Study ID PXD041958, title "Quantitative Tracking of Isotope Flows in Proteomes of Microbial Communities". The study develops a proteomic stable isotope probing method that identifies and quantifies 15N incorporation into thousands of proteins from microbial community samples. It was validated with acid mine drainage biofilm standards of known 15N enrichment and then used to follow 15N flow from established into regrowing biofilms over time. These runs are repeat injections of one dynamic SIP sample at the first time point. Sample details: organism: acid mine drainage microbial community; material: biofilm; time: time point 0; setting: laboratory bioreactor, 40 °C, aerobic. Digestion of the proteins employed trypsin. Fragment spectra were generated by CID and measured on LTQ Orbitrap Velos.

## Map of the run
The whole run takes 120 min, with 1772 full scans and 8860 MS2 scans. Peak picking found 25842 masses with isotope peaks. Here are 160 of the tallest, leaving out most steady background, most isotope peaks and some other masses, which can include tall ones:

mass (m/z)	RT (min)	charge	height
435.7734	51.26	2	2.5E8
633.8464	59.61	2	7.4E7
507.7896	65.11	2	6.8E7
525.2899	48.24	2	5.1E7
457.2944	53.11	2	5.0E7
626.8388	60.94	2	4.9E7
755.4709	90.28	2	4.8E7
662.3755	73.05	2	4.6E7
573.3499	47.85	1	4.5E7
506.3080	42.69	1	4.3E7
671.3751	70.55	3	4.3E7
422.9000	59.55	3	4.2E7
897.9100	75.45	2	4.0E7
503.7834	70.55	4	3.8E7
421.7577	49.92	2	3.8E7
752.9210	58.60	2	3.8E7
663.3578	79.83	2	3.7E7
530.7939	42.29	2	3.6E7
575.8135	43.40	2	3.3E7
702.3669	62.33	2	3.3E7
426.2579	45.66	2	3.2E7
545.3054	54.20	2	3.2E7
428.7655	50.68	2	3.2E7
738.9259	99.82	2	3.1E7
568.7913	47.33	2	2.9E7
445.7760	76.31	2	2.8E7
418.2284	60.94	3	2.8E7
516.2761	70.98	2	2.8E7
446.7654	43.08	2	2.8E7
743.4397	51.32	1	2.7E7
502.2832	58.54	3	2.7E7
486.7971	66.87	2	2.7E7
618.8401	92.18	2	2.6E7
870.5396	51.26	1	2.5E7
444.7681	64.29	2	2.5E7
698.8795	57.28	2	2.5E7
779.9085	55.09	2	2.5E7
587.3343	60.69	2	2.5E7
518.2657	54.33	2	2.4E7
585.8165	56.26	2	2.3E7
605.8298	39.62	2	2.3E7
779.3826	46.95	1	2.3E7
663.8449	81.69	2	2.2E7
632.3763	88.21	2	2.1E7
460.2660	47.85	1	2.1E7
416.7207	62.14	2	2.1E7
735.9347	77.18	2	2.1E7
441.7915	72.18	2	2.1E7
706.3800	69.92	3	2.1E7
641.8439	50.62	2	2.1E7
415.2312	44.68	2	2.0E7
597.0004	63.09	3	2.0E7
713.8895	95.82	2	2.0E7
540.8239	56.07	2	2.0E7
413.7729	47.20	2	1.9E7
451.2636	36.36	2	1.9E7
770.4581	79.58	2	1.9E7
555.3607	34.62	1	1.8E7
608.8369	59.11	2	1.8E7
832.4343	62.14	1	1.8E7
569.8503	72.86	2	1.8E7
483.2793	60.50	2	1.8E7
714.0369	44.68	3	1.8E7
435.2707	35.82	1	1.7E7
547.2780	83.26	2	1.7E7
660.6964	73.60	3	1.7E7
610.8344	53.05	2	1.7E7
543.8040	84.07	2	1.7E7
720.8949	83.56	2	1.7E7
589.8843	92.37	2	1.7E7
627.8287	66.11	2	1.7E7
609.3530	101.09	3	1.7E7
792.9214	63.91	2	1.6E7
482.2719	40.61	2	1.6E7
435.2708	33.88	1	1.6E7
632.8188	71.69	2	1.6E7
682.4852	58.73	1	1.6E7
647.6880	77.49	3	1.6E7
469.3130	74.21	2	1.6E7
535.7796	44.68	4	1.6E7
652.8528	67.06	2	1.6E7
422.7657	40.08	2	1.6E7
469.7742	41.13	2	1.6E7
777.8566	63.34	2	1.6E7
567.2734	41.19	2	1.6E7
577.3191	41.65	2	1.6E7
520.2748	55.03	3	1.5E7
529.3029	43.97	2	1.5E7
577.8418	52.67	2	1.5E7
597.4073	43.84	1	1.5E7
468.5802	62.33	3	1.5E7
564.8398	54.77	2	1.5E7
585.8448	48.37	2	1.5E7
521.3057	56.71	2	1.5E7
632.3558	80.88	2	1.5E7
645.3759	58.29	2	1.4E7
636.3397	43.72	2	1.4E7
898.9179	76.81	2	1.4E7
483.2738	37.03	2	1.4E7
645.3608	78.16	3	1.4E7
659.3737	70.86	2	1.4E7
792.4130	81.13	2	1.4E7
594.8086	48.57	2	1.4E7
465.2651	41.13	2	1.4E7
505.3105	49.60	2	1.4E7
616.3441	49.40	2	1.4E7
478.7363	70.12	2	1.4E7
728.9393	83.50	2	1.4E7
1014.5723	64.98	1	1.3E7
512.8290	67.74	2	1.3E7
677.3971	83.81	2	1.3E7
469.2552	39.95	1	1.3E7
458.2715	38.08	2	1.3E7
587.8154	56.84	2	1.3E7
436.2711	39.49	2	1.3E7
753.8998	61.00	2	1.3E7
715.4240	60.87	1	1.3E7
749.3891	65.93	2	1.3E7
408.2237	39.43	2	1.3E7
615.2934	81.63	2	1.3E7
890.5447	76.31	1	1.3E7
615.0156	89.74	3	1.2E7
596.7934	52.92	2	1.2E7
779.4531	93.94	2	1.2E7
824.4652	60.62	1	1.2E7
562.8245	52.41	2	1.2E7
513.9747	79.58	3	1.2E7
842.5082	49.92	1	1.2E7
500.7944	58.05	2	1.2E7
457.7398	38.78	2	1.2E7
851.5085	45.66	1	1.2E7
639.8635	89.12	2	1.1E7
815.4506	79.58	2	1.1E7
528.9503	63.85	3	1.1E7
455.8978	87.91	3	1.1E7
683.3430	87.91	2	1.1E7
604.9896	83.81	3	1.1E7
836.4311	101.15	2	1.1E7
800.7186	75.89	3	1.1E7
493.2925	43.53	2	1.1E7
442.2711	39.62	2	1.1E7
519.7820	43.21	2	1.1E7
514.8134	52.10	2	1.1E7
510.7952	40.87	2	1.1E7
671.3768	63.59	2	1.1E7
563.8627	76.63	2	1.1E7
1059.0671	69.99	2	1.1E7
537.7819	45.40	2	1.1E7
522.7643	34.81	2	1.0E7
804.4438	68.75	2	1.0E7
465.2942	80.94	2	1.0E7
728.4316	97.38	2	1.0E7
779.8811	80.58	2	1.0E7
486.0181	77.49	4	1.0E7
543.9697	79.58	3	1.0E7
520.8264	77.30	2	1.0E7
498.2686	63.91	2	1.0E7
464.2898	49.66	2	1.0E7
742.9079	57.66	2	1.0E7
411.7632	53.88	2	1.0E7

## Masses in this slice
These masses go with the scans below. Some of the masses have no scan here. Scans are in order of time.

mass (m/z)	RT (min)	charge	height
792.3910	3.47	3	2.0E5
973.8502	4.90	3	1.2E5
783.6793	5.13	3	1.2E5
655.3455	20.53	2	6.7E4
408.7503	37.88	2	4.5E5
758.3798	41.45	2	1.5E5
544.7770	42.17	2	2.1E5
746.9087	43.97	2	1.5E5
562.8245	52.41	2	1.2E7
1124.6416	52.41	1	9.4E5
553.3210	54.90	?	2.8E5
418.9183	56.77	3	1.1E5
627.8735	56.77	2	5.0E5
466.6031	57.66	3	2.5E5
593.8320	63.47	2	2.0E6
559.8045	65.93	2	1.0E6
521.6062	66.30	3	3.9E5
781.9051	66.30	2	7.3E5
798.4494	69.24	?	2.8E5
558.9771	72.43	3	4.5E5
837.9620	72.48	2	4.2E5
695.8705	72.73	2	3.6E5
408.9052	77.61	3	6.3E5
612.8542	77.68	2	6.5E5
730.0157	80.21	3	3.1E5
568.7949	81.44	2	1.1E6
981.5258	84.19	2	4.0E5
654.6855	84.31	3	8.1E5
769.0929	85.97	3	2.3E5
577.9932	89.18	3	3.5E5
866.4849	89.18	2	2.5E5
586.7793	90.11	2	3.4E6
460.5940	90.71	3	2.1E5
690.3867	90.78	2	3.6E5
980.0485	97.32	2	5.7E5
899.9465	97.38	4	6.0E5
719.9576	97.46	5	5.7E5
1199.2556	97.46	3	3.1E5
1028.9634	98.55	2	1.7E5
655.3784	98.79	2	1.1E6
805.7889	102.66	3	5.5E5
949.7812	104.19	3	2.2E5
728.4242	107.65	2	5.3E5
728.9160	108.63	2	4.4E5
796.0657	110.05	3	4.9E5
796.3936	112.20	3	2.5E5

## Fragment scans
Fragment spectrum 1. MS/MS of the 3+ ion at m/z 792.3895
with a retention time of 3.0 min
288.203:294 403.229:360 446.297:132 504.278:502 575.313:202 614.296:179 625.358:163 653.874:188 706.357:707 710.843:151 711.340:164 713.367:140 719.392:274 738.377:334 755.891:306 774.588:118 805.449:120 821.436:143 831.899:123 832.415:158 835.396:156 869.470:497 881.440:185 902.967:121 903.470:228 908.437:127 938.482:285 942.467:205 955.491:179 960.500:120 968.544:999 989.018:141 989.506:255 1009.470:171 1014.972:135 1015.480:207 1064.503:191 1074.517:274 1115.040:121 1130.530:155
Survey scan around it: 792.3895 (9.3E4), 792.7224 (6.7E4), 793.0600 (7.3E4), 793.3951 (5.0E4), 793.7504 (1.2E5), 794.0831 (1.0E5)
Rank 1: LNPMGTVLEGEWNEVMEVVTK
Probability: 0.90
Peaks accounted for: 446.297 (y4) | 805.449 (y7) | 403.229 (y7^2+) | 710.843 (y12^2+) | 831.899 (y14^2+) | 881.440 (y15^2+) | 1074.517 (y19^2+) | 614.296 (b6) | 713.367 (b7) | 955.491 (b9) | 711.340 (y12^2+ isotope)

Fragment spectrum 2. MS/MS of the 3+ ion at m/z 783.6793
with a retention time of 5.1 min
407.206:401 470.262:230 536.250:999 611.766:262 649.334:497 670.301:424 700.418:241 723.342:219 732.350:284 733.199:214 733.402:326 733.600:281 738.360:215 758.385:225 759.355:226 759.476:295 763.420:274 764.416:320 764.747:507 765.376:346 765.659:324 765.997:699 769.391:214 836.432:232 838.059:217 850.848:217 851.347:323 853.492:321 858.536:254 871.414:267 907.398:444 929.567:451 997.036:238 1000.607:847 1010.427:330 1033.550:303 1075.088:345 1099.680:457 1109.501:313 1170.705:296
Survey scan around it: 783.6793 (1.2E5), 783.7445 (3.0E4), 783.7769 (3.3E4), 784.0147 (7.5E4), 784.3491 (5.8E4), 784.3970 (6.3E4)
Rank 1: EIETDEFQTFVDDMIETMR
Probability: 0.90
Peaks accounted for: 407.206 (y3) | 536.250 (y4) | 649.334 (y5) | 1010.427 (y8) | 1109.501 (y9) | 670.301 (y11-H2O^2+)

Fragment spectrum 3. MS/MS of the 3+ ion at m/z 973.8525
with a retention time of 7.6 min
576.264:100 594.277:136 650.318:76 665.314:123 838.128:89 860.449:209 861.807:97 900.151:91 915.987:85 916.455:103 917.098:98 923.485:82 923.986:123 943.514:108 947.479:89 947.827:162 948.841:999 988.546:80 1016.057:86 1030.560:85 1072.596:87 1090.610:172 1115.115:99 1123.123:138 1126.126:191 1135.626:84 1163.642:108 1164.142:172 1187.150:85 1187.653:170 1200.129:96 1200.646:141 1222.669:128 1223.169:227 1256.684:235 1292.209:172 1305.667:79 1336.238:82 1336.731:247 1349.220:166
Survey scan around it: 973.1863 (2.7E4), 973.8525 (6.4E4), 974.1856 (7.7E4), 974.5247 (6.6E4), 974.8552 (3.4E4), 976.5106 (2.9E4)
Rank 1: SYETIAGQIASAISILNAGAKPIQ[Deamidated]IANFG
Probability: 0.85
Peaks accounted for: 650.318 (y6) | 860.449 (y8) | 988.546 (y9) | 1187.653 (y12) | 943.514 (y19^2+) | 1163.642 (y24^2+) | 594.277 (b5) | 665.314 (b6) | 1305.667 (b13) | 1030.560 (b21^2+) | 1135.626 (b23^2+) | 1200.129 (b24^2+) | 1256.684 (b25^2+) | 1292.209 (b26^2+) | 1349.220 (b27^2+) | 1090.610 (y22-H2O^2+) | 576.264 (b5-H2O) | 1164.142 (y24^2+ isotope)

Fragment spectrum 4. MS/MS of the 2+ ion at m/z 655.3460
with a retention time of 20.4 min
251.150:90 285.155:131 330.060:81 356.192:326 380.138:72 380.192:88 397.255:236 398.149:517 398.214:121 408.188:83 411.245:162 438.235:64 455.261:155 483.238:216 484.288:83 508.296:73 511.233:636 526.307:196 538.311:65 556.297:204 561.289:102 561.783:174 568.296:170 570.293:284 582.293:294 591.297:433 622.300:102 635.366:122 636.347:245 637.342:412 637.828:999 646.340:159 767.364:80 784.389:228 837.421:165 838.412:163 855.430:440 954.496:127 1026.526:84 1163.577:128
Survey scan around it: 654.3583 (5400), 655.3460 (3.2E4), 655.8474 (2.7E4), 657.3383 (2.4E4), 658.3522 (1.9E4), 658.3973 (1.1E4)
Rank 1: AVNAVAEEKNHK
Probability: 0.99
Peaks accounted for: 398.214 (y3) | 855.430 (y7) | 954.496 (y8) | 570.293 (y10^2+) | 285.155 (b3) | 356.192 (b4) | 455.261 (b5) | 784.389 (b8) | 1026.526 (b10) | 1163.577 (b11) | 582.293 (b11^2+) | 508.296 (y4-H2O) | 837.421 (y7-H2O) | 838.412 (y7-NH3) | 561.289 (y10-H2O^2+) | 561.783 (y10-NH3^2+) | 438.235 (b5-NH3) | 646.340 (prec-H2O^2+)

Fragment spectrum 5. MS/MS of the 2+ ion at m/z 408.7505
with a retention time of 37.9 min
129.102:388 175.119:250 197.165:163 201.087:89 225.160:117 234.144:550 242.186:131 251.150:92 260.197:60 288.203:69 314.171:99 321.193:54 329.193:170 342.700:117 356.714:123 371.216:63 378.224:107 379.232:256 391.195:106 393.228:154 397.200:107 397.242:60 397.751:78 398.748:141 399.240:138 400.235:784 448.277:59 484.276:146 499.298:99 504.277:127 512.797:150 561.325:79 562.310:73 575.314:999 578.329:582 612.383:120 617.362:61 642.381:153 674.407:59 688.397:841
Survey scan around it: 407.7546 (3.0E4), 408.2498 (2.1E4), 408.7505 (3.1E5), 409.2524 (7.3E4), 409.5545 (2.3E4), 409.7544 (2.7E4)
Rank 1: KIAESLR
Probability: 0.80
Peaks accounted for: 175.119 (y1) | 288.203 (y2) | 504.277 (y4) | 575.314 (y5) | 688.397 (y6) | 242.186 (b2) | 642.381 (b6) | 225.160 (b2-NH3) | 400.235 (prec-NH3^2+) | 201.087 (internal-AE) | 314.171 (internal-IAE)

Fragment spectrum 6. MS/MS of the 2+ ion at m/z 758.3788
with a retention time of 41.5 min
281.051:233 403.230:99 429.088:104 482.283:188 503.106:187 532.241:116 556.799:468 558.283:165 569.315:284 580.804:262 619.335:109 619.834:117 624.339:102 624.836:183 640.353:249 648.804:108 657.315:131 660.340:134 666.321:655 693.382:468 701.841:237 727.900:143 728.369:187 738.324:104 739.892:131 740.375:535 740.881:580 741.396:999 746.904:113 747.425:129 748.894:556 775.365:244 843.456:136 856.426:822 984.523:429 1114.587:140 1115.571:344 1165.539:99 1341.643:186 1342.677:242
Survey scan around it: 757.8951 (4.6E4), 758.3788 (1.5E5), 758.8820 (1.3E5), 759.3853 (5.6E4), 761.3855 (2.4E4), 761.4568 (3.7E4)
Rank 1: IASEMKDTASGLHR
Probability: 0.99
Peaks accounted for: 482.283 (y4) | 569.315 (y5) | 640.353 (y6) | 741.396 (y7) | 856.426 (y8) | 984.523 (y9) | 1115.571 (y10) | 558.283 (y10^2+) | 666.321 (y12^2+) | 701.841 (y13^2+) | 532.241 (b5) | 660.340 (b6) | 775.365 (b7) | 1341.643 (b13) | 657.315 (y12-H2O^2+)

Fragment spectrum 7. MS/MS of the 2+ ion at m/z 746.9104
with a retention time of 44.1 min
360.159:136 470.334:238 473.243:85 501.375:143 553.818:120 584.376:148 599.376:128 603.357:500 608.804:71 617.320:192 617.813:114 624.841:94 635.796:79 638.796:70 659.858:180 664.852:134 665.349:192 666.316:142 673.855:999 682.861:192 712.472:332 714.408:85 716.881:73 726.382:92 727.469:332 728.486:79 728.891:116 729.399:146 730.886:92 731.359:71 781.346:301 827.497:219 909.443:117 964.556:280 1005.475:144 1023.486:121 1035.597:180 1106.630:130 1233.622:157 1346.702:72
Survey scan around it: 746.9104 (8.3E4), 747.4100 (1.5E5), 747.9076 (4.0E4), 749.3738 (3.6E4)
Rank 1: ATDVAAHDKNPLLK
Probability: 0.99
Peaks accounted for: 470.334 (y4) | 584.376 (y5) | 712.472 (y6) | 827.497 (y7) | 964.556 (y8) | 1035.597 (y9) | 1106.630 (y10) | 553.818 (y10^2+) | 603.357 (y11^2+) | 666.316 (b7) | 781.346 (b8) | 909.443 (b9) | 1023.486 (b10) | 1233.622 (b12) | 617.320 (b12^2+) | 1346.702 (b13) | 673.855 (b13^2+) | 1005.475 (b10-H2O) | 608.804 (b12-NH3^2+) | 664.852 (b13-H2O^2+) | 665.349 (b13-NH3^2+)

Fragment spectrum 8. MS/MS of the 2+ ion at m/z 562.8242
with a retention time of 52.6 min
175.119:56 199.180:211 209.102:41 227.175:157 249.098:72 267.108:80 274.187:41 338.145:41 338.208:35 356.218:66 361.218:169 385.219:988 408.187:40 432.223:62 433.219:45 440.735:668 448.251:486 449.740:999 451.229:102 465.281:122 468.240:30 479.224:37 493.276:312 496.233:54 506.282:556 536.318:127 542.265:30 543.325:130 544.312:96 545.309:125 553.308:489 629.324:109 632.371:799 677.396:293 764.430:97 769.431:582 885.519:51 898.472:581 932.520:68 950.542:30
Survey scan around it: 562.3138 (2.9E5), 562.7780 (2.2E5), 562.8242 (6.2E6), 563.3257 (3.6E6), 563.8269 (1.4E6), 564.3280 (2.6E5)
Rank 1: ILEHALSSVR
Probability: 0.99
Peaks accounted for: 175.119 (y1) | 274.187 (y2) | 361.218 (y3) | 448.251 (y4) | 632.371 (y6) | 769.431 (y7) | 385.219 (y7^2+) | 898.472 (y8) | 449.740 (y8^2+) | 506.282 (y9^2+) | 227.175 (b2) | 356.218 (b3) | 493.276 (b4) | 677.396 (b6) | 764.430 (b7) | 543.325 (y5-H2O) | 544.312 (y5-NH3) | 440.735 (y8-H2O^2+) | 338.208 (b3-H2O) | 932.520 (b9-H2O) | 199.180 (a2) | 465.281 (a4) | 209.102 (internal-HA) | 249.098 (internal-EH-H2O) | 267.108 (internal-EH) | 338.145 (internal-EHA) | 451.229 (internal-LEHA)

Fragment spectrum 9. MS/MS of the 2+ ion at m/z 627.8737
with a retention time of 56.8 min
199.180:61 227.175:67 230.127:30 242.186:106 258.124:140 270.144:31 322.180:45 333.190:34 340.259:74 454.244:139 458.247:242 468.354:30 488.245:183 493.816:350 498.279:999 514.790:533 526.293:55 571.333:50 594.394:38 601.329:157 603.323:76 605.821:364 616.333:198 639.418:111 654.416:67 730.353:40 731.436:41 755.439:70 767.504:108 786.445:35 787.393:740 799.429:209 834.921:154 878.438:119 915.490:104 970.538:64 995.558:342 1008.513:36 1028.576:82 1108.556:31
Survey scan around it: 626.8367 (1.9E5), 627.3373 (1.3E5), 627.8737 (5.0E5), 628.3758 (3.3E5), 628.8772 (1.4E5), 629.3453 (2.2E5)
Rank 1: LILKGELPSER
Probability: 0.99
Peaks accounted for: 488.245 (y4) | 601.329 (y5) | 787.393 (y7) | 915.490 (y8) | 458.247 (y8^2+) | 1028.576 (y9) | 514.790 (y9^2+) | 571.333 (y10^2+) | 227.175 (b2) | 340.259 (b3) | 468.354 (b4) | 654.416 (b6) | 767.504 (b7) | 199.180 (a2)

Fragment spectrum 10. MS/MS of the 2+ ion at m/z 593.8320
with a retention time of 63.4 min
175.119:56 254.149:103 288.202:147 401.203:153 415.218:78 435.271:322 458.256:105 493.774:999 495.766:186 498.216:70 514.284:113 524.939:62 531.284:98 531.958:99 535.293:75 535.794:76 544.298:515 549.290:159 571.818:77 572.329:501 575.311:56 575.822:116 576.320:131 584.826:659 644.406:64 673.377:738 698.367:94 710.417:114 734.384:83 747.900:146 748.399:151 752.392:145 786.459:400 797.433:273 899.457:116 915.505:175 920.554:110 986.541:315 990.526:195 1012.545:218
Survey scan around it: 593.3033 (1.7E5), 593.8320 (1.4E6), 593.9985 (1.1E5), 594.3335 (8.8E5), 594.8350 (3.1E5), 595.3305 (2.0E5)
Rank 1: VTAQ[Deamidated]LTHFIR
Probability: 0.99
Peaks accounted for: 175.119 (y1) | 288.202 (y2) | 435.271 (y3) | 572.329 (y4) | 673.377 (y5) | 786.459 (y6) | 915.505 (y7) | 458.256 (y7^2+) | 986.541 (y8) | 493.774 (y8^2+) | 544.298 (y9^2+) | 401.203 (b4) | 514.284 (b5) | 752.392 (b7) | 899.457 (b8) | 1012.545 (b9) | 535.293 (y9-H2O^2+) | 254.149 (b3-H2O) | 734.384 (b7-H2O) | 584.826 (prec-H2O^2+) | 415.218 (internal-TAQ[Deamidated]L) | 535.794 (y9-H2O^2+ isotope)

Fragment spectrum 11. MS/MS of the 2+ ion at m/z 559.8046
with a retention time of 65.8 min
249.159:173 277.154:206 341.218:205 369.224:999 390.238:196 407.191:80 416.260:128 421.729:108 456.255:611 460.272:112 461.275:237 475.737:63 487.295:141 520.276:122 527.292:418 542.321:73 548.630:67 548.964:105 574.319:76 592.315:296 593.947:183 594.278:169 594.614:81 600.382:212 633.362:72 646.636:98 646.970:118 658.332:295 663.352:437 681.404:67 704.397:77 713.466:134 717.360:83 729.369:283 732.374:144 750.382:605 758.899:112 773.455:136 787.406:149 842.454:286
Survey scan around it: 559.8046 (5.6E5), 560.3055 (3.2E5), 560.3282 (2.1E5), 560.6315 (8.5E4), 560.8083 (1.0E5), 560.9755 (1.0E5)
Rank 1: LYLAMASPPR
Probability: 0.99
Peaks accounted for: 369.224 (y3) | 456.255 (y4) | 527.292 (y5) | 658.332 (y6) | 729.369 (y7) | 842.454 (y8) | 421.729 (y8^2+) | 277.154 (b2) | 390.238 (b3) | 461.275 (b4) | 592.315 (b5) | 663.352 (b6) | 750.382 (b7) | 732.374 (b7-H2O) | 249.159 (a2)

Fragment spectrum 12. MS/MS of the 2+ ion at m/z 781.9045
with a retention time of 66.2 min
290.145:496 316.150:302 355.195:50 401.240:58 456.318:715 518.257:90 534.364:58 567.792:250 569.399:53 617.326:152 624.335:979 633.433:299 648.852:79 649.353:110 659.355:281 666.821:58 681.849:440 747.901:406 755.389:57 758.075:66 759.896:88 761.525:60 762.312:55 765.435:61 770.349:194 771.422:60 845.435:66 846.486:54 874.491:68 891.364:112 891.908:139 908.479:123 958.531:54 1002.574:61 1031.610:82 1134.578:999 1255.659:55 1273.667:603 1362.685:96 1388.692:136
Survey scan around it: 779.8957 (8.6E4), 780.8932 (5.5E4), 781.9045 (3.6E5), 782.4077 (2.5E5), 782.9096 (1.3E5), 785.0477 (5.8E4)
Rank 1: TVDLPEKYVLDDR
Probability: 0.99
Peaks accounted for: 290.145 (y2) | 518.257 (y4) | 617.326 (y5) | 908.479 (y7) | 1134.578 (y9) | 567.792 (y9^2+) | 624.335 (y10^2+) | 1362.685 (y11) | 681.849 (y11^2+) | 316.150 (b3) | 1273.667 (b11) | 1388.692 (b12) | 1255.659 (b11-H2O) | 355.195 (internal-PEK)

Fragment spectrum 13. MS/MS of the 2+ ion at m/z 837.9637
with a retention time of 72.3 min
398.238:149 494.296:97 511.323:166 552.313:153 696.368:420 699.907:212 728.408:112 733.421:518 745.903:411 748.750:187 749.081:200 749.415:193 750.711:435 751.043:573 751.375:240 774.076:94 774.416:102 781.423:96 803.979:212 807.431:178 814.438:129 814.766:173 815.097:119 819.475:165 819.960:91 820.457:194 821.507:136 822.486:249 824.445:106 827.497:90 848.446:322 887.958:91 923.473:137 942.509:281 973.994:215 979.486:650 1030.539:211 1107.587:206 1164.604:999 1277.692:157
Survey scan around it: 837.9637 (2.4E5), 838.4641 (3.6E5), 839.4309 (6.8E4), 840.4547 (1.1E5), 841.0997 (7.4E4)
Rank 1: LAVNIGKMDSSTLGIR
Probability: 0.99
Peaks accounted for: 733.421 (y7) | 848.446 (y8) | 979.486 (y9) | 1107.587 (y10) | 1164.604 (y11) | 1277.692 (y12) | 696.368 (y13^2+) | 745.903 (y14^2+) | 781.423 (y15^2+) | 398.238 (b4) | 511.323 (b5) | 942.509 (b9) | 494.296 (b5-NH3)

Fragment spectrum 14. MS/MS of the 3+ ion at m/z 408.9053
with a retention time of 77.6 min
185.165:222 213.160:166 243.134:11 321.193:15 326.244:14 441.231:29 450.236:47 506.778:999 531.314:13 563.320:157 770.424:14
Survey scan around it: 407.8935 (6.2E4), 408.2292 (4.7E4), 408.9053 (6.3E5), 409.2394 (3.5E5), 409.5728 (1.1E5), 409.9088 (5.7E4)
Rank 1: VLIEEMIHIK
Probability: 0.99
Peaks accounted for: 321.193 (y5^2+) | 770.424 (y6) | 450.236 (y7^2+) | 506.778 (y8^2+) | 563.320 (y9^2+) | 213.160 (b2) | 326.244 (b3) | 441.231 (y7-H2O^2+) | 185.165 (a2) | 243.134 (internal-IE)

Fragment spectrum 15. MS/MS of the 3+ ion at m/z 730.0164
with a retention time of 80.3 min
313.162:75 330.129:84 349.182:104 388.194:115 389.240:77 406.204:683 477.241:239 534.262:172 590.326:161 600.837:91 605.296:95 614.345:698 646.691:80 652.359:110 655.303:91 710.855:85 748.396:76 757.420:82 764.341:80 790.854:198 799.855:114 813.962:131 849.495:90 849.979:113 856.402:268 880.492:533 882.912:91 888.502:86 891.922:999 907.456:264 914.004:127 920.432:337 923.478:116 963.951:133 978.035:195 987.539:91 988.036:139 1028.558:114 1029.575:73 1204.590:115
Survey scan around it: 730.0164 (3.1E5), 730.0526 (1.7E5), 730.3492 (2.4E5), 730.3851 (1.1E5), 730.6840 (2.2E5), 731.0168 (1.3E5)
Rank 1: EYFRGEEEIGVMSAIAGSSR
Probability: 0.90
Peaks accounted for: 349.182 (y3) | 406.204 (y4) | 477.241 (y5) | 590.326 (y6) | 748.396 (y8) | 655.303 (b11^2+) | 764.341 (b13^2+) | 799.855 (b14^2+) | 856.402 (b15^2+) | 891.922 (b16^2+) | 920.432 (b17^2+) | 963.951 (b18^2+) | 388.194 (y4-H2O) | 790.854 (b14-H2O^2+) | 882.912 (b16-H2O^2+)

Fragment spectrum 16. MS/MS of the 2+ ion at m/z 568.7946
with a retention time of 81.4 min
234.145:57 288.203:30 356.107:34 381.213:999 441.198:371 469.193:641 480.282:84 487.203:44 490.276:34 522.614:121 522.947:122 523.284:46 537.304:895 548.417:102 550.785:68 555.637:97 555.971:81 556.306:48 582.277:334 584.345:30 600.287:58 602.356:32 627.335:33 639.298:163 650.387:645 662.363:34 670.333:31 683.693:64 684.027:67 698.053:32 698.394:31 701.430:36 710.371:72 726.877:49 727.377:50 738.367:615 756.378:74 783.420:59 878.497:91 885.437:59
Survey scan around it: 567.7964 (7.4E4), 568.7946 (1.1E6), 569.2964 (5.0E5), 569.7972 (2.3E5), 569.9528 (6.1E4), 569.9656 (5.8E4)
Rank 1: EEDILGVFSK
Probability: 0.99
Peaks accounted for: 234.145 (y2) | 381.213 (y3) | 480.282 (y4) | 537.304 (y5) | 650.387 (y6) | 878.497 (y8) | 487.203 (b4) | 600.287 (b5) | 756.378 (b7) | 356.107 (b3-H2O) | 469.193 (b4-H2O) | 582.277 (b5-H2O) | 639.298 (b6-H2O) | 738.367 (b7-H2O) | 885.437 (b8-H2O)

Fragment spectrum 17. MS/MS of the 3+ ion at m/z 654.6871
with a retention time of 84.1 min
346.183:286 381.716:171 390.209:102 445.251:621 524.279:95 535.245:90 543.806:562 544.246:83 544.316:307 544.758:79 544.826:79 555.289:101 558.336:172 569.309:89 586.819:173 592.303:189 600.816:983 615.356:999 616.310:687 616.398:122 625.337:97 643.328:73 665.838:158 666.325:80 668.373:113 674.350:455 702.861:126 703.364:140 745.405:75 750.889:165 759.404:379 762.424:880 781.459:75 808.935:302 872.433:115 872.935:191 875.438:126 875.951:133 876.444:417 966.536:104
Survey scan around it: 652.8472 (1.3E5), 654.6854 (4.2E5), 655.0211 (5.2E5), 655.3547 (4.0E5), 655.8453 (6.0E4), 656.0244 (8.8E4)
Rank 1: VLEKENYPNIFGLVNGR
Probability: 0.99
Peaks accounted for: 346.183 (y3) | 445.251 (y4) | 558.336 (y5) | 615.356 (y6) | 762.424 (y7) | 381.716 (y7^2+) | 543.806 (y10^2+) | 625.337 (y11^2+) | 876.444 (b7) | 600.816 (b10^2+) | 674.350 (b11^2+) | 702.861 (b12^2+) | 759.404 (b13^2+) | 808.935 (b14^2+) | 745.405 (y7-NH3) | 592.303 (b10-NH3^2+) | 665.838 (b11-NH3^2+) | 750.889 (b13-NH3^2+) | 703.364 (b12^2+ isotope)

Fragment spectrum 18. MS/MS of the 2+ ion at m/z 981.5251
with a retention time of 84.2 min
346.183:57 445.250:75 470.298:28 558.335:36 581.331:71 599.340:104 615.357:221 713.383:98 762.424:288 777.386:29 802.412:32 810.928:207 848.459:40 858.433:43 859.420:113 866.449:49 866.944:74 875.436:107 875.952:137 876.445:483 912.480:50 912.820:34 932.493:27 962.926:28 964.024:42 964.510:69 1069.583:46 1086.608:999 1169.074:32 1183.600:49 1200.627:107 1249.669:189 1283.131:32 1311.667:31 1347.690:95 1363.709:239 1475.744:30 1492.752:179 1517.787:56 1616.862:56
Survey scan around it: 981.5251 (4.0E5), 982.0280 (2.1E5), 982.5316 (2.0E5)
The same neutral mass as scan 17, at another charge and at about the same time. The peaks in common include that scan's b7, y3, y4, y5, y6 and y7.
Rank 1: VLEKENYPNIFGLVNGR
Probability: 0.99
Peaks accounted for: 346.183 (y3) | 445.250 (y4) | 558.335 (y5) | 615.357 (y6) | 762.424 (y7) | 1086.608 (y10) | 1249.669 (y11) | 1363.709 (y12) | 1492.752 (y13) | 810.928 (y14^2+) | 470.298 (b4) | 599.340 (b5) | 713.383 (b6) | 876.445 (b7) | 1200.627 (b10) | 1347.690 (b11) | 1517.787 (b13) | 1616.862 (b14) | 1069.583 (y10-NH3) | 802.412 (y14-NH3^2+) | 866.449 (y15-H2O^2+) | 866.944 (y15-NH3^2+) | 581.331 (b5-H2O) | 858.433 (b7-H2O) | 859.420 (b7-NH3) | 1183.600 (b10-NH3)

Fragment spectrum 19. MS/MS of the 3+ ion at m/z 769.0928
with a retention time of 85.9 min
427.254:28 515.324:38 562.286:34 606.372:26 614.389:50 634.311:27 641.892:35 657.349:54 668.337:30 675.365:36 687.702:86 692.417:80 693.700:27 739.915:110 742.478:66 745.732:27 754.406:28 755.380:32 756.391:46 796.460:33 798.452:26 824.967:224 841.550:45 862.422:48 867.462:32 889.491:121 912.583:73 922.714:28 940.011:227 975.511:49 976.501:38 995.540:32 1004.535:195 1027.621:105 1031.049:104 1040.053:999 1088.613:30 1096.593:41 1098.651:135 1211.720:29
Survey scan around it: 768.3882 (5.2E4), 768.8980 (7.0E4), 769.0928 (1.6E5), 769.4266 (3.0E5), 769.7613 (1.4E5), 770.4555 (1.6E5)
Rank 1: LLAETEGIFAETAGGVTVASLKK
Probability: 0.90
Peaks accounted for: 739.915 (y15^2+) | 796.460 (y16^2+) | 824.967 (y17^2+) | 889.491 (y18^2+) | 940.011 (y19^2+) | 1004.535 (y20^2+) | 1040.053 (y21^2+) | 693.700 (y21^3+) | 1096.593 (y22^2+) | 427.254 (b4) | 657.349 (b6) | 995.540 (y20-H2O^2+) | 1031.049 (y21-H2O^2+)

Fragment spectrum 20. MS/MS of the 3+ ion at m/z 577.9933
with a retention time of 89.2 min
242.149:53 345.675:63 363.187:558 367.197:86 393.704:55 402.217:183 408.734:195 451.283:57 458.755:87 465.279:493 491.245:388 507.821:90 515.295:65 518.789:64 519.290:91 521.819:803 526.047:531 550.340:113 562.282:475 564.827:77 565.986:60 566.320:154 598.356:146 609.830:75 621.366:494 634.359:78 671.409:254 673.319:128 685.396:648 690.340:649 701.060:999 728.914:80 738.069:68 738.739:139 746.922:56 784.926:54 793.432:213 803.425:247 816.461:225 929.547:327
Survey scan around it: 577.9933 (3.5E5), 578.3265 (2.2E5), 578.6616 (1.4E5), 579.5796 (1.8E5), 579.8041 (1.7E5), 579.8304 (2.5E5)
Rank 1: KQDLIFAILQAQSEK
Probability: 0.99
Peaks accounted for: 363.187 (y3) | 491.245 (y4) | 562.282 (y5) | 690.340 (y6) | 345.675 (y6^2+) | 803.425 (y7) | 402.217 (y7^2+) | 458.755 (y8^2+) | 598.356 (b5) | 816.461 (b7) | 408.734 (b7^2+) | 929.547 (b8) | 465.279 (b8^2+) | 521.819 (b9^2+) | 621.366 (b11^2+) | 685.396 (b12^2+) | 728.914 (b13^2+) | 793.432 (b14^2+) | 673.319 (y6-NH3) | 393.704 (y7-NH3^2+) | 784.926 (b14-NH3^2+) | 242.149 (internal-LQ)

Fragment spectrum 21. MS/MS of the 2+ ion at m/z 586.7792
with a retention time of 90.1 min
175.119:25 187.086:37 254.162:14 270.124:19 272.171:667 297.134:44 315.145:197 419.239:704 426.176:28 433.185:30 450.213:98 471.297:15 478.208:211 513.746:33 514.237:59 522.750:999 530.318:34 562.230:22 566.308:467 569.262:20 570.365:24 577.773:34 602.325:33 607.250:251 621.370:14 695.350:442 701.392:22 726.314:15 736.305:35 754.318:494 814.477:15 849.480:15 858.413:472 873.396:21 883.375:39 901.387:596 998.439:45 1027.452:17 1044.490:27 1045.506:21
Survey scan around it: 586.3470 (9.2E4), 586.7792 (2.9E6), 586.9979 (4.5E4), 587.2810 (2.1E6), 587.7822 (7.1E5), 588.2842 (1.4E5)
Rank 1: GAWYEFFPR
Probability: 0.99
Peaks accounted for: 175.119 (y1) | 272.171 (y2) | 419.239 (y3) | 566.308 (y4) | 695.350 (y5) | 858.413 (y6) | 1044.490 (y7) | 522.750 (y7^2+) | 315.145 (b3) | 478.208 (b4) | 607.250 (b5) | 754.318 (b6) | 901.387 (b7) | 998.439 (b8) | 254.162 (y2-H2O) | 513.746 (y7-H2O^2+) | 514.237 (y7-NH3^2+) | 297.134 (b3-H2O) | 736.305 (b6-H2O) | 883.375 (b7-H2O) | 450.213 (a4) | 873.396 (a7) | 577.773 (prec-H2O^2+)

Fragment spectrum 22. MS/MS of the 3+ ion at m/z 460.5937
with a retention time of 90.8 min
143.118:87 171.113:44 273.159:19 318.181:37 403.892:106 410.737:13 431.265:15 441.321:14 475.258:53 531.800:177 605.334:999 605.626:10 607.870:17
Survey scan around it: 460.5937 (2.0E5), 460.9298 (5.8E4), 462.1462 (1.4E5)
Rank 1: GLFLEAFREVAK
Probability: 0.90
Peaks accounted for: 410.737 (y7^2+) | 475.258 (y8^2+) | 531.800 (y9^2+) | 605.334 (y10^2+) | 403.892 (y10^3+) | 171.113 (b2) | 318.181 (b3) | 431.265 (b4) | 143.118 (a2)

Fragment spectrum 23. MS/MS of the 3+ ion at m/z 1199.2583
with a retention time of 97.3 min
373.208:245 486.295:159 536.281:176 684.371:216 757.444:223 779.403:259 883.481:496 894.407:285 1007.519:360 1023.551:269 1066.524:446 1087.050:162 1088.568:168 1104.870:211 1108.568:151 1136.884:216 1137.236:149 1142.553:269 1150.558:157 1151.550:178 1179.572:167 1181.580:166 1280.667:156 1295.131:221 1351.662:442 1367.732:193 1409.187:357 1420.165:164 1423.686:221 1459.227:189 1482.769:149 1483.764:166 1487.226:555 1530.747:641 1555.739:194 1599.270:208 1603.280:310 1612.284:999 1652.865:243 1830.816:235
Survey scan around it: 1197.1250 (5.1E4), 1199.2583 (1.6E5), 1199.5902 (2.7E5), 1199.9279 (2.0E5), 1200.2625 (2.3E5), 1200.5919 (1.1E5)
Rank 1: AVIDHSGVDITWEYEDIGLDCLKEHGTLLPEK
Probability: 0.99
Peaks accounted for: 373.208 (y3) | 486.295 (y4) | 757.444 (y7) | 1023.551 (y9) | 1367.732 (y12) | 684.371 (y12^2+) | 1482.769 (y13) | 1652.865 (y15) | 883.481 (y16^2+) | 1087.050 (y19^2+) | 1295.131 (y22^2+) | 1409.187 (y24^2+) | 1487.226 (y26^2+) | 1530.747 (y27^2+) | 1599.270 (y28^2+) | 1104.870 (y29^3+) | 536.281 (b5) | 779.403 (b8) | 1007.519 (b10) | 1108.568 (b11) | 1423.686 (b13) | 1830.816 (b16) | 1420.165 (b25^2+) | 1555.739 (b28^2+) | 1612.284 (b29^2+) | 1142.553 (y20-H2O^2+) | 1603.280 (b29-H2O^2+) | 1483.764 (y13 isotope)

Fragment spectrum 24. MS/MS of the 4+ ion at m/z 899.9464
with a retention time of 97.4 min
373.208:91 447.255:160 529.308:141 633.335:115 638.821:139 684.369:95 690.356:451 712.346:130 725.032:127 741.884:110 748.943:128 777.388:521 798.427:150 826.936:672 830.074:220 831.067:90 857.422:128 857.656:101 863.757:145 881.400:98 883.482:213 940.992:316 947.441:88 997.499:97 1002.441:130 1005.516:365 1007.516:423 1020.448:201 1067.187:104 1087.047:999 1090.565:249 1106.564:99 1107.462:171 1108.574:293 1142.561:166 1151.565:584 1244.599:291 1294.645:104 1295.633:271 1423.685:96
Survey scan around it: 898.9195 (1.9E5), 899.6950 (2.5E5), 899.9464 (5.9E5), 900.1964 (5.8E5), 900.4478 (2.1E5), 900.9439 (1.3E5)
Rank 1: AVIDHSGVDITWEYEDIGLDCLKEHGTLLPEK selected as M+1
Probability: 0.90
Peaks accounted for: 373.208 (y3) | 684.369 (y12^2+) | 741.884 (y13^2+) | 798.427 (y14^2+) | 826.936 (y15^2+) | 883.482 (y16^2+) | 940.992 (y17^2+) | 1005.516 (y18^2+) | 1087.047 (y19^2+) | 725.032 (y19^3+) | 1151.565 (y20^2+) | 1244.599 (y21^2+) | 830.074 (y21^3+) | 863.757 (y22^3+) | 1142.561 (y30^3+) | 1007.516 (b10) | 1108.574 (b11) | 1294.645 (b12) | 1423.685 (b13) | 712.346 (b13^2+) | 638.821 (b12-H2O^2+)

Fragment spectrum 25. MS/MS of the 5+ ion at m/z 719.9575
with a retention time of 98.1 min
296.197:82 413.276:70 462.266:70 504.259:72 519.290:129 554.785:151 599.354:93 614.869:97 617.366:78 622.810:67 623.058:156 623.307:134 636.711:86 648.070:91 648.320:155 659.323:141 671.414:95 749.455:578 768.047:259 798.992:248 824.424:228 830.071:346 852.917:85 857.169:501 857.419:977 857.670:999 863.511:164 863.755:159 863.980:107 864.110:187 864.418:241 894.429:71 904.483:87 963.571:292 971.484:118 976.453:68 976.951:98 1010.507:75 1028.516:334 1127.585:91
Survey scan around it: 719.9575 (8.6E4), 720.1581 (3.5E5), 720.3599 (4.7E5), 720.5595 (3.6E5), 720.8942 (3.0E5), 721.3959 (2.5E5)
Rank 1: AVIDHSGVDITWEYEDIGLDCLKEHGTLLPEK
Probability: 0.60
Peaks accounted for: 768.047 (y20^3+) | 830.071 (y21^3+) | 863.755 (y22^3+) | 623.307 (b6) | 894.429 (b9) | 504.259 (b10^2+) | 554.785 (b11^2+)

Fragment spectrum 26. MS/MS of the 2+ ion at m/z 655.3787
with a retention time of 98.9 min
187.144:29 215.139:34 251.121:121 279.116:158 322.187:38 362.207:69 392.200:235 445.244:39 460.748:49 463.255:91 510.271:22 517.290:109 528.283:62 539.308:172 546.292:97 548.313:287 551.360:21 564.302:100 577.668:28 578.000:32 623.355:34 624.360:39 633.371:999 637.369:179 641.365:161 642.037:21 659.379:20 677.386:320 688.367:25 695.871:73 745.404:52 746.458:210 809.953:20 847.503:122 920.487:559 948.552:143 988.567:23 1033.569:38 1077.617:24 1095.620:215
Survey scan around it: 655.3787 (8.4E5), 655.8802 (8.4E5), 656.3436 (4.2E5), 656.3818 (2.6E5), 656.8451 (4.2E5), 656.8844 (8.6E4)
Rank 1: TLFTTIPTLFR
Probability: 0.99
Peaks accounted for: 322.187 (y2) | 633.371 (y5) | 746.458 (y6) | 847.503 (y7) | 948.552 (y8) | 1095.620 (y9) | 548.313 (y9^2+) | 215.139 (b2) | 362.207 (b3) | 463.255 (b4) | 564.302 (b5) | 677.386 (b6) | 988.567 (b9) | 1077.617 (y9-H2O) | 539.308 (y9-H2O^2+) | 445.244 (b4-H2O) | 546.292 (b5-H2O) | 659.379 (b6-H2O) | 187.144 (a2)

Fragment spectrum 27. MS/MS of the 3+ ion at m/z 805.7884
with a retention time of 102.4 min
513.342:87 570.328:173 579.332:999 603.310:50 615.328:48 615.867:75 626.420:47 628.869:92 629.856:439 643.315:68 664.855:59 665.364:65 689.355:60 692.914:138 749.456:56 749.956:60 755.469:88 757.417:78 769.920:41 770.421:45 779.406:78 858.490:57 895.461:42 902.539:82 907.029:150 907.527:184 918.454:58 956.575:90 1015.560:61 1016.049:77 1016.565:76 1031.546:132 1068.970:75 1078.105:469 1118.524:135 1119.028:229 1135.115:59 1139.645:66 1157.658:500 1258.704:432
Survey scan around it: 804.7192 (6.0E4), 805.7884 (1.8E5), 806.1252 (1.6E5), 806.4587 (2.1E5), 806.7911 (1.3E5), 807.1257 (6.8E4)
Rank 1: FLGGEVSEVLKVPGTFEIPLGVK
Probability: 0.99
Peaks accounted for: 513.342 (y5) | 626.420 (y6) | 755.469 (y7) | 902.539 (y8) | 1157.658 (y11) | 579.332 (y11^2+) | 628.869 (y12^2+) | 692.914 (y13^2+) | 749.456 (y14^2+) | 907.029 (y17^2+) | 956.575 (y18^2+) | 1078.105 (y21^2+) | 603.310 (b6) | 918.454 (b9) | 1031.546 (b10) | 1258.704 (b12) | 629.856 (b12^2+) | 757.417 (b15^2+) | 895.461 (b17^2+) | 1135.115 (b22^2+) | 1139.645 (y11-H2O) | 570.328 (y11-H2O^2+) | 749.956 (y14^2+ isotope) | 907.527 (y17^2+ isotope)

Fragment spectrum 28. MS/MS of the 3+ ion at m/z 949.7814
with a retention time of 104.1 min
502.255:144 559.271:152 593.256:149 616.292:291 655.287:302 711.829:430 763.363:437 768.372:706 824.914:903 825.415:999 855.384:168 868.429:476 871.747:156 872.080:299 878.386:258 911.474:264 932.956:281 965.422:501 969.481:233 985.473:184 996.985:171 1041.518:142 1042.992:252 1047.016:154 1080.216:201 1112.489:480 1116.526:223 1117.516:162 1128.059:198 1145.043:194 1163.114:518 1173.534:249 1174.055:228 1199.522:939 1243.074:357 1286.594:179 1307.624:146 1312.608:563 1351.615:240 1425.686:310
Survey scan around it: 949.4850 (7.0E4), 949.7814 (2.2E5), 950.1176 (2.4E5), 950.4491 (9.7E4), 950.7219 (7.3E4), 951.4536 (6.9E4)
Rank 1: SFKDDYVSTEHLLLSFSDFGGPEEK
Probability: 0.99
Peaks accounted for: 502.255 (y4) | 559.271 (y5) | 616.292 (y6) | 763.363 (y7) | 878.386 (y8) | 965.422 (y9) | 1112.489 (y10) | 1199.522 (y11) | 1312.608 (y12) | 1425.686 (y13) | 996.985 (y18^2+) | 1243.074 (y22^2+) | 871.747 (y23^3+) | 593.256 (b5) | 855.384 (b7) | 655.287 (b11^2+) | 711.829 (b12^2+) | 768.372 (b13^2+) | 824.914 (b14^2+) | 868.429 (b15^2+) | 985.473 (b17^2+) | 1042.992 (b18^2+) | 1116.526 (b19^2+) | 1145.043 (b20^2+) | 1286.594 (b23^2+) | 932.956 (b16-H2O^2+) | 825.415 (b14^2+ isotope) | 872.080 (y23^3+ isotope)

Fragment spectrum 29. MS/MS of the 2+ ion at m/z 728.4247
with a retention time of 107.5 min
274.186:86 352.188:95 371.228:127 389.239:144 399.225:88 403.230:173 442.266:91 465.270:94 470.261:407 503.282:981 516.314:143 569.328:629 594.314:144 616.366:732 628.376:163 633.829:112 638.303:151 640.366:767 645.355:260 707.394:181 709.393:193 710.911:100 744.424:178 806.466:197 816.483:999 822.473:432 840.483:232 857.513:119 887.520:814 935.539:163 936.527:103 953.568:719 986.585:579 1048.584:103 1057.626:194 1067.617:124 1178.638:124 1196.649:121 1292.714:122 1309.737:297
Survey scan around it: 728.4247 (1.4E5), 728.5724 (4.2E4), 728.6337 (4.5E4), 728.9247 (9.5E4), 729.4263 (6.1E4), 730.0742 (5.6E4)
Rank 1: GIDLAVASIINELK
Probability: 0.99
Peaks accounted for: 389.239 (y3) | 503.282 (y4) | 616.366 (y5) | 816.483 (y7) | 887.520 (y8) | 986.585 (y9) | 1057.626 (y10) | 399.225 (b4) | 470.261 (b5) | 569.328 (b6) | 640.366 (b7) | 840.483 (b9) | 953.568 (b10) | 1067.617 (b11) | 1196.649 (b12) | 1309.737 (b13) | 371.228 (y3-H2O) | 709.393 (b8-H2O) | 822.473 (b9-H2O) | 1178.638 (b12-H2O) | 1292.714 (b13-NH3) | 442.266 (a5)

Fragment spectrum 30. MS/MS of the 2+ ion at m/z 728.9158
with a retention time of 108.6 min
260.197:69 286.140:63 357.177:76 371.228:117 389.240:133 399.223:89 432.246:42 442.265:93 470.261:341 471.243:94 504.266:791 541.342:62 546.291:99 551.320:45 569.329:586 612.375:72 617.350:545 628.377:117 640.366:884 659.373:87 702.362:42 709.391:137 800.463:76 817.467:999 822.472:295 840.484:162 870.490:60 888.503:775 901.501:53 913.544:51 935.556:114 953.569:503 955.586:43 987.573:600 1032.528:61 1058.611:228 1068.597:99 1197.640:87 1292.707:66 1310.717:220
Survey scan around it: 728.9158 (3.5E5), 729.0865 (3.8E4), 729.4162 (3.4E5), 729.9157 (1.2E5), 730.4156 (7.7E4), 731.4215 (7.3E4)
Compared with scan 29, the neutral mass is about 0.98 Da heavier. Recurring here: that scan's b4, b5, b6, b7, b9, b10 and y3. Moved by the same mass: scan 29's b11 to 1068.597, b12 to 1197.640, b13 to 1310.717, y4 to 504.266, y5 to 617.350.
Rank 1: GIDLAVASIIN[Deamidated]ELK
Probability: 0.99
Peaks accounted for: 260.197 (y2) | 389.240 (y3) | 504.266 (y4) | 617.350 (y5) | 817.467 (y7) | 888.503 (y8) | 987.573 (y9) | 1058.611 (y10) | 286.140 (b3) | 399.223 (b4) | 470.261 (b5) | 569.329 (b6) | 640.366 (b7) | 840.484 (b9) | 953.569 (b10) | 1068.597 (b11) | 1197.640 (b12) | 1310.717 (b13) | 371.228 (y3-H2O) | 870.490 (y8-H2O) | 551.320 (b6-H2O) | 709.391 (b8-H2O) | 822.472 (b9-H2O) | 935.556 (b10-H2O) | 1292.707 (b13-H2O) | 442.265 (a5) | 612.375 (a7) | 471.243 (internal-IIN[Deamidated]E)

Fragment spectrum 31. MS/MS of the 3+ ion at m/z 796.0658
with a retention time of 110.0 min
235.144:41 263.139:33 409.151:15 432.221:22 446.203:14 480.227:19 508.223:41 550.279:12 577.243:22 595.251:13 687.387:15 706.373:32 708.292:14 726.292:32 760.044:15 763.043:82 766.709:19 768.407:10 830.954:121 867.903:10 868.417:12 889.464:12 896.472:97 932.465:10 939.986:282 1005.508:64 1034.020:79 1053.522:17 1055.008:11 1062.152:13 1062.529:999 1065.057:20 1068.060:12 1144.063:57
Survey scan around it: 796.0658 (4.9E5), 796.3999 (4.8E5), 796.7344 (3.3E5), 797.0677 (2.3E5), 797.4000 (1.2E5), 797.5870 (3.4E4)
Rank 1: VYGGMSMPTEMILQ[Deamidated]TIFPNKK
Probability: 0.50
Other candidates: VYGGMSMPTEMILQTIFPN[Deamidated]KK [0.30]
Positional isomers that this scan does not fully resolve.
Peaks accounted for under the best match: 830.954 (y14^2+) | 896.472 (y15^2+) | 939.986 (y16^2+) | 1005.508 (y17^2+) | 1034.020 (y18^2+) | 1062.529 (y19^2+) | 1144.063 (y20^2+) | 763.043 (y20^3+) | 263.139 (b2) | 508.223 (b5) | 595.251 (b6) | 726.292 (b7) | 1053.522 (y19-H2O^2+) | 577.243 (b6-H2O) | 235.144 (a2) | 480.227 (a5) | 409.151 (internal-YGGM)

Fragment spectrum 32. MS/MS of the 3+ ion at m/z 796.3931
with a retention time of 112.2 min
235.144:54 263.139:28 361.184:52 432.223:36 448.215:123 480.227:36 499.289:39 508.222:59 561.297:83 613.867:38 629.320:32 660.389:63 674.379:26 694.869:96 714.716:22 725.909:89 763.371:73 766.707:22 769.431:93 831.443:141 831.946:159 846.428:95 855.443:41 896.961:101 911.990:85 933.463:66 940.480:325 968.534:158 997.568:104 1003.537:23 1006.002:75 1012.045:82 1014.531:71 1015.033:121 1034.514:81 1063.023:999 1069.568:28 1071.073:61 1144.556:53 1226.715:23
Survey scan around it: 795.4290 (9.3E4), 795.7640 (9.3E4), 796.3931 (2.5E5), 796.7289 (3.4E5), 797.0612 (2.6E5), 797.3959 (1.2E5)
Rank 1: VYGGMSMPTEMILQ[Deamidated]TIFPN[Deamidated]KK
Probability: 0.75
Peaks accounted for: 831.443 (y14^2+) | 896.961 (y15^2+) | 940.480 (y16^2+) | 1006.002 (y17^2+) | 1034.514 (y18^2+) | 1063.023 (y19^2+) | 1144.556 (y20^2+) | 763.371 (y20^3+) | 263.139 (b2) | 508.222 (b5) | 235.144 (a2) | 480.227 (a5) | 831.946 (y14^2+ isotope)

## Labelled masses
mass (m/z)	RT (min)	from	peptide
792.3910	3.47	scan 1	LNPMGTVLEGEWNEVMEVVTK
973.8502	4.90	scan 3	SYETIAGQIASAISILNAGAKPIQ[Deamidated]IANFG
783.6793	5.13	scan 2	EIETDEFQTFVDDMIETMR
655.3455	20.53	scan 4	AVNAVAEEKNHK
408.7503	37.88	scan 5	KIAESLR (uncertain)
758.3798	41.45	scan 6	IASEMKDTASGLHR
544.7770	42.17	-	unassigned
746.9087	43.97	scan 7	ATDVAAHDKNPLLK
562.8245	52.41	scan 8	ILEHALSSVR
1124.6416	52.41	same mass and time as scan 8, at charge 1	ILEHALSSVR
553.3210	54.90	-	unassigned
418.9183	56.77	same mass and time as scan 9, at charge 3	LILKGELPSER
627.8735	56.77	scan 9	LILKGELPSER
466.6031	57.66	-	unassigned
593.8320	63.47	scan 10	VTAQ[Deamidated]LTHFIR
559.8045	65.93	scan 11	LYLAMASPPR
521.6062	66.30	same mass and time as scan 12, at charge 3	TVDLPEKYVLDDR
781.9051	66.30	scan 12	TVDLPEKYVLDDR
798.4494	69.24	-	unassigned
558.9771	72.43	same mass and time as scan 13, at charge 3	LAVNIGKMDSSTLGIR
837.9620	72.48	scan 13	LAVNIGKMDSSTLGIR
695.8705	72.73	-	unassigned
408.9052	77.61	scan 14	VLIEEMIHIK
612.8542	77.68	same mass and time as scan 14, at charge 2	VLIEEMIHIK
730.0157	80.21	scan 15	EYFRGEEEIGVMSAIAGSSR
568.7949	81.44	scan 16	EEDILGVFSK
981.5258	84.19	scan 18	VLEKENYPNIFGLVNGR
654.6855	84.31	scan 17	VLEKENYPNIFGLVNGR
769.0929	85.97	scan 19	LLAETEGIFAETAGGVTVASLKK
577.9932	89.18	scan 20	KQDLIFAILQAQSEK
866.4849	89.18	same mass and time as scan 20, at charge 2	KQDLIFAILQAQSEK
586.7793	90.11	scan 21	GAWYEFFPR
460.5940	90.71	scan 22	GLFLEAFREVAK
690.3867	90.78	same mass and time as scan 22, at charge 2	GLFLEAFREVAK
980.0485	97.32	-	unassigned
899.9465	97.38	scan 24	AVIDHSGVDITWEYEDIGLDCLKEHGTLLPEK selected as M+1
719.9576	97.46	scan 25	AVIDHSGVDITWEYEDIGLDCLKEHGTLLPEK (uncertain)
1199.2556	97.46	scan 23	AVIDHSGVDITWEYEDIGLDCLKEHGTLLPEK
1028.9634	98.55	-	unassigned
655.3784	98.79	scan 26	TLFTTIPTLFR
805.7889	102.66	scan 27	FLGGEVSEVLKVPGTFEIPLGVK
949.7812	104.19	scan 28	SFKDDYVSTEHLLLSFSDFGGPEEK
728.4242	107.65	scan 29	GIDLAVASIINELK
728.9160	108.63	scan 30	GIDLAVASIIN[Deamidated]ELK
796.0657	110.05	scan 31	VYGGMSMPTEMILQ[Deamidated]TIFPNKK (only a guess)
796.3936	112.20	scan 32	VYGGMSMPTEMILQ[Deamidated]TIFPN[Deamidated]KK (uncertain)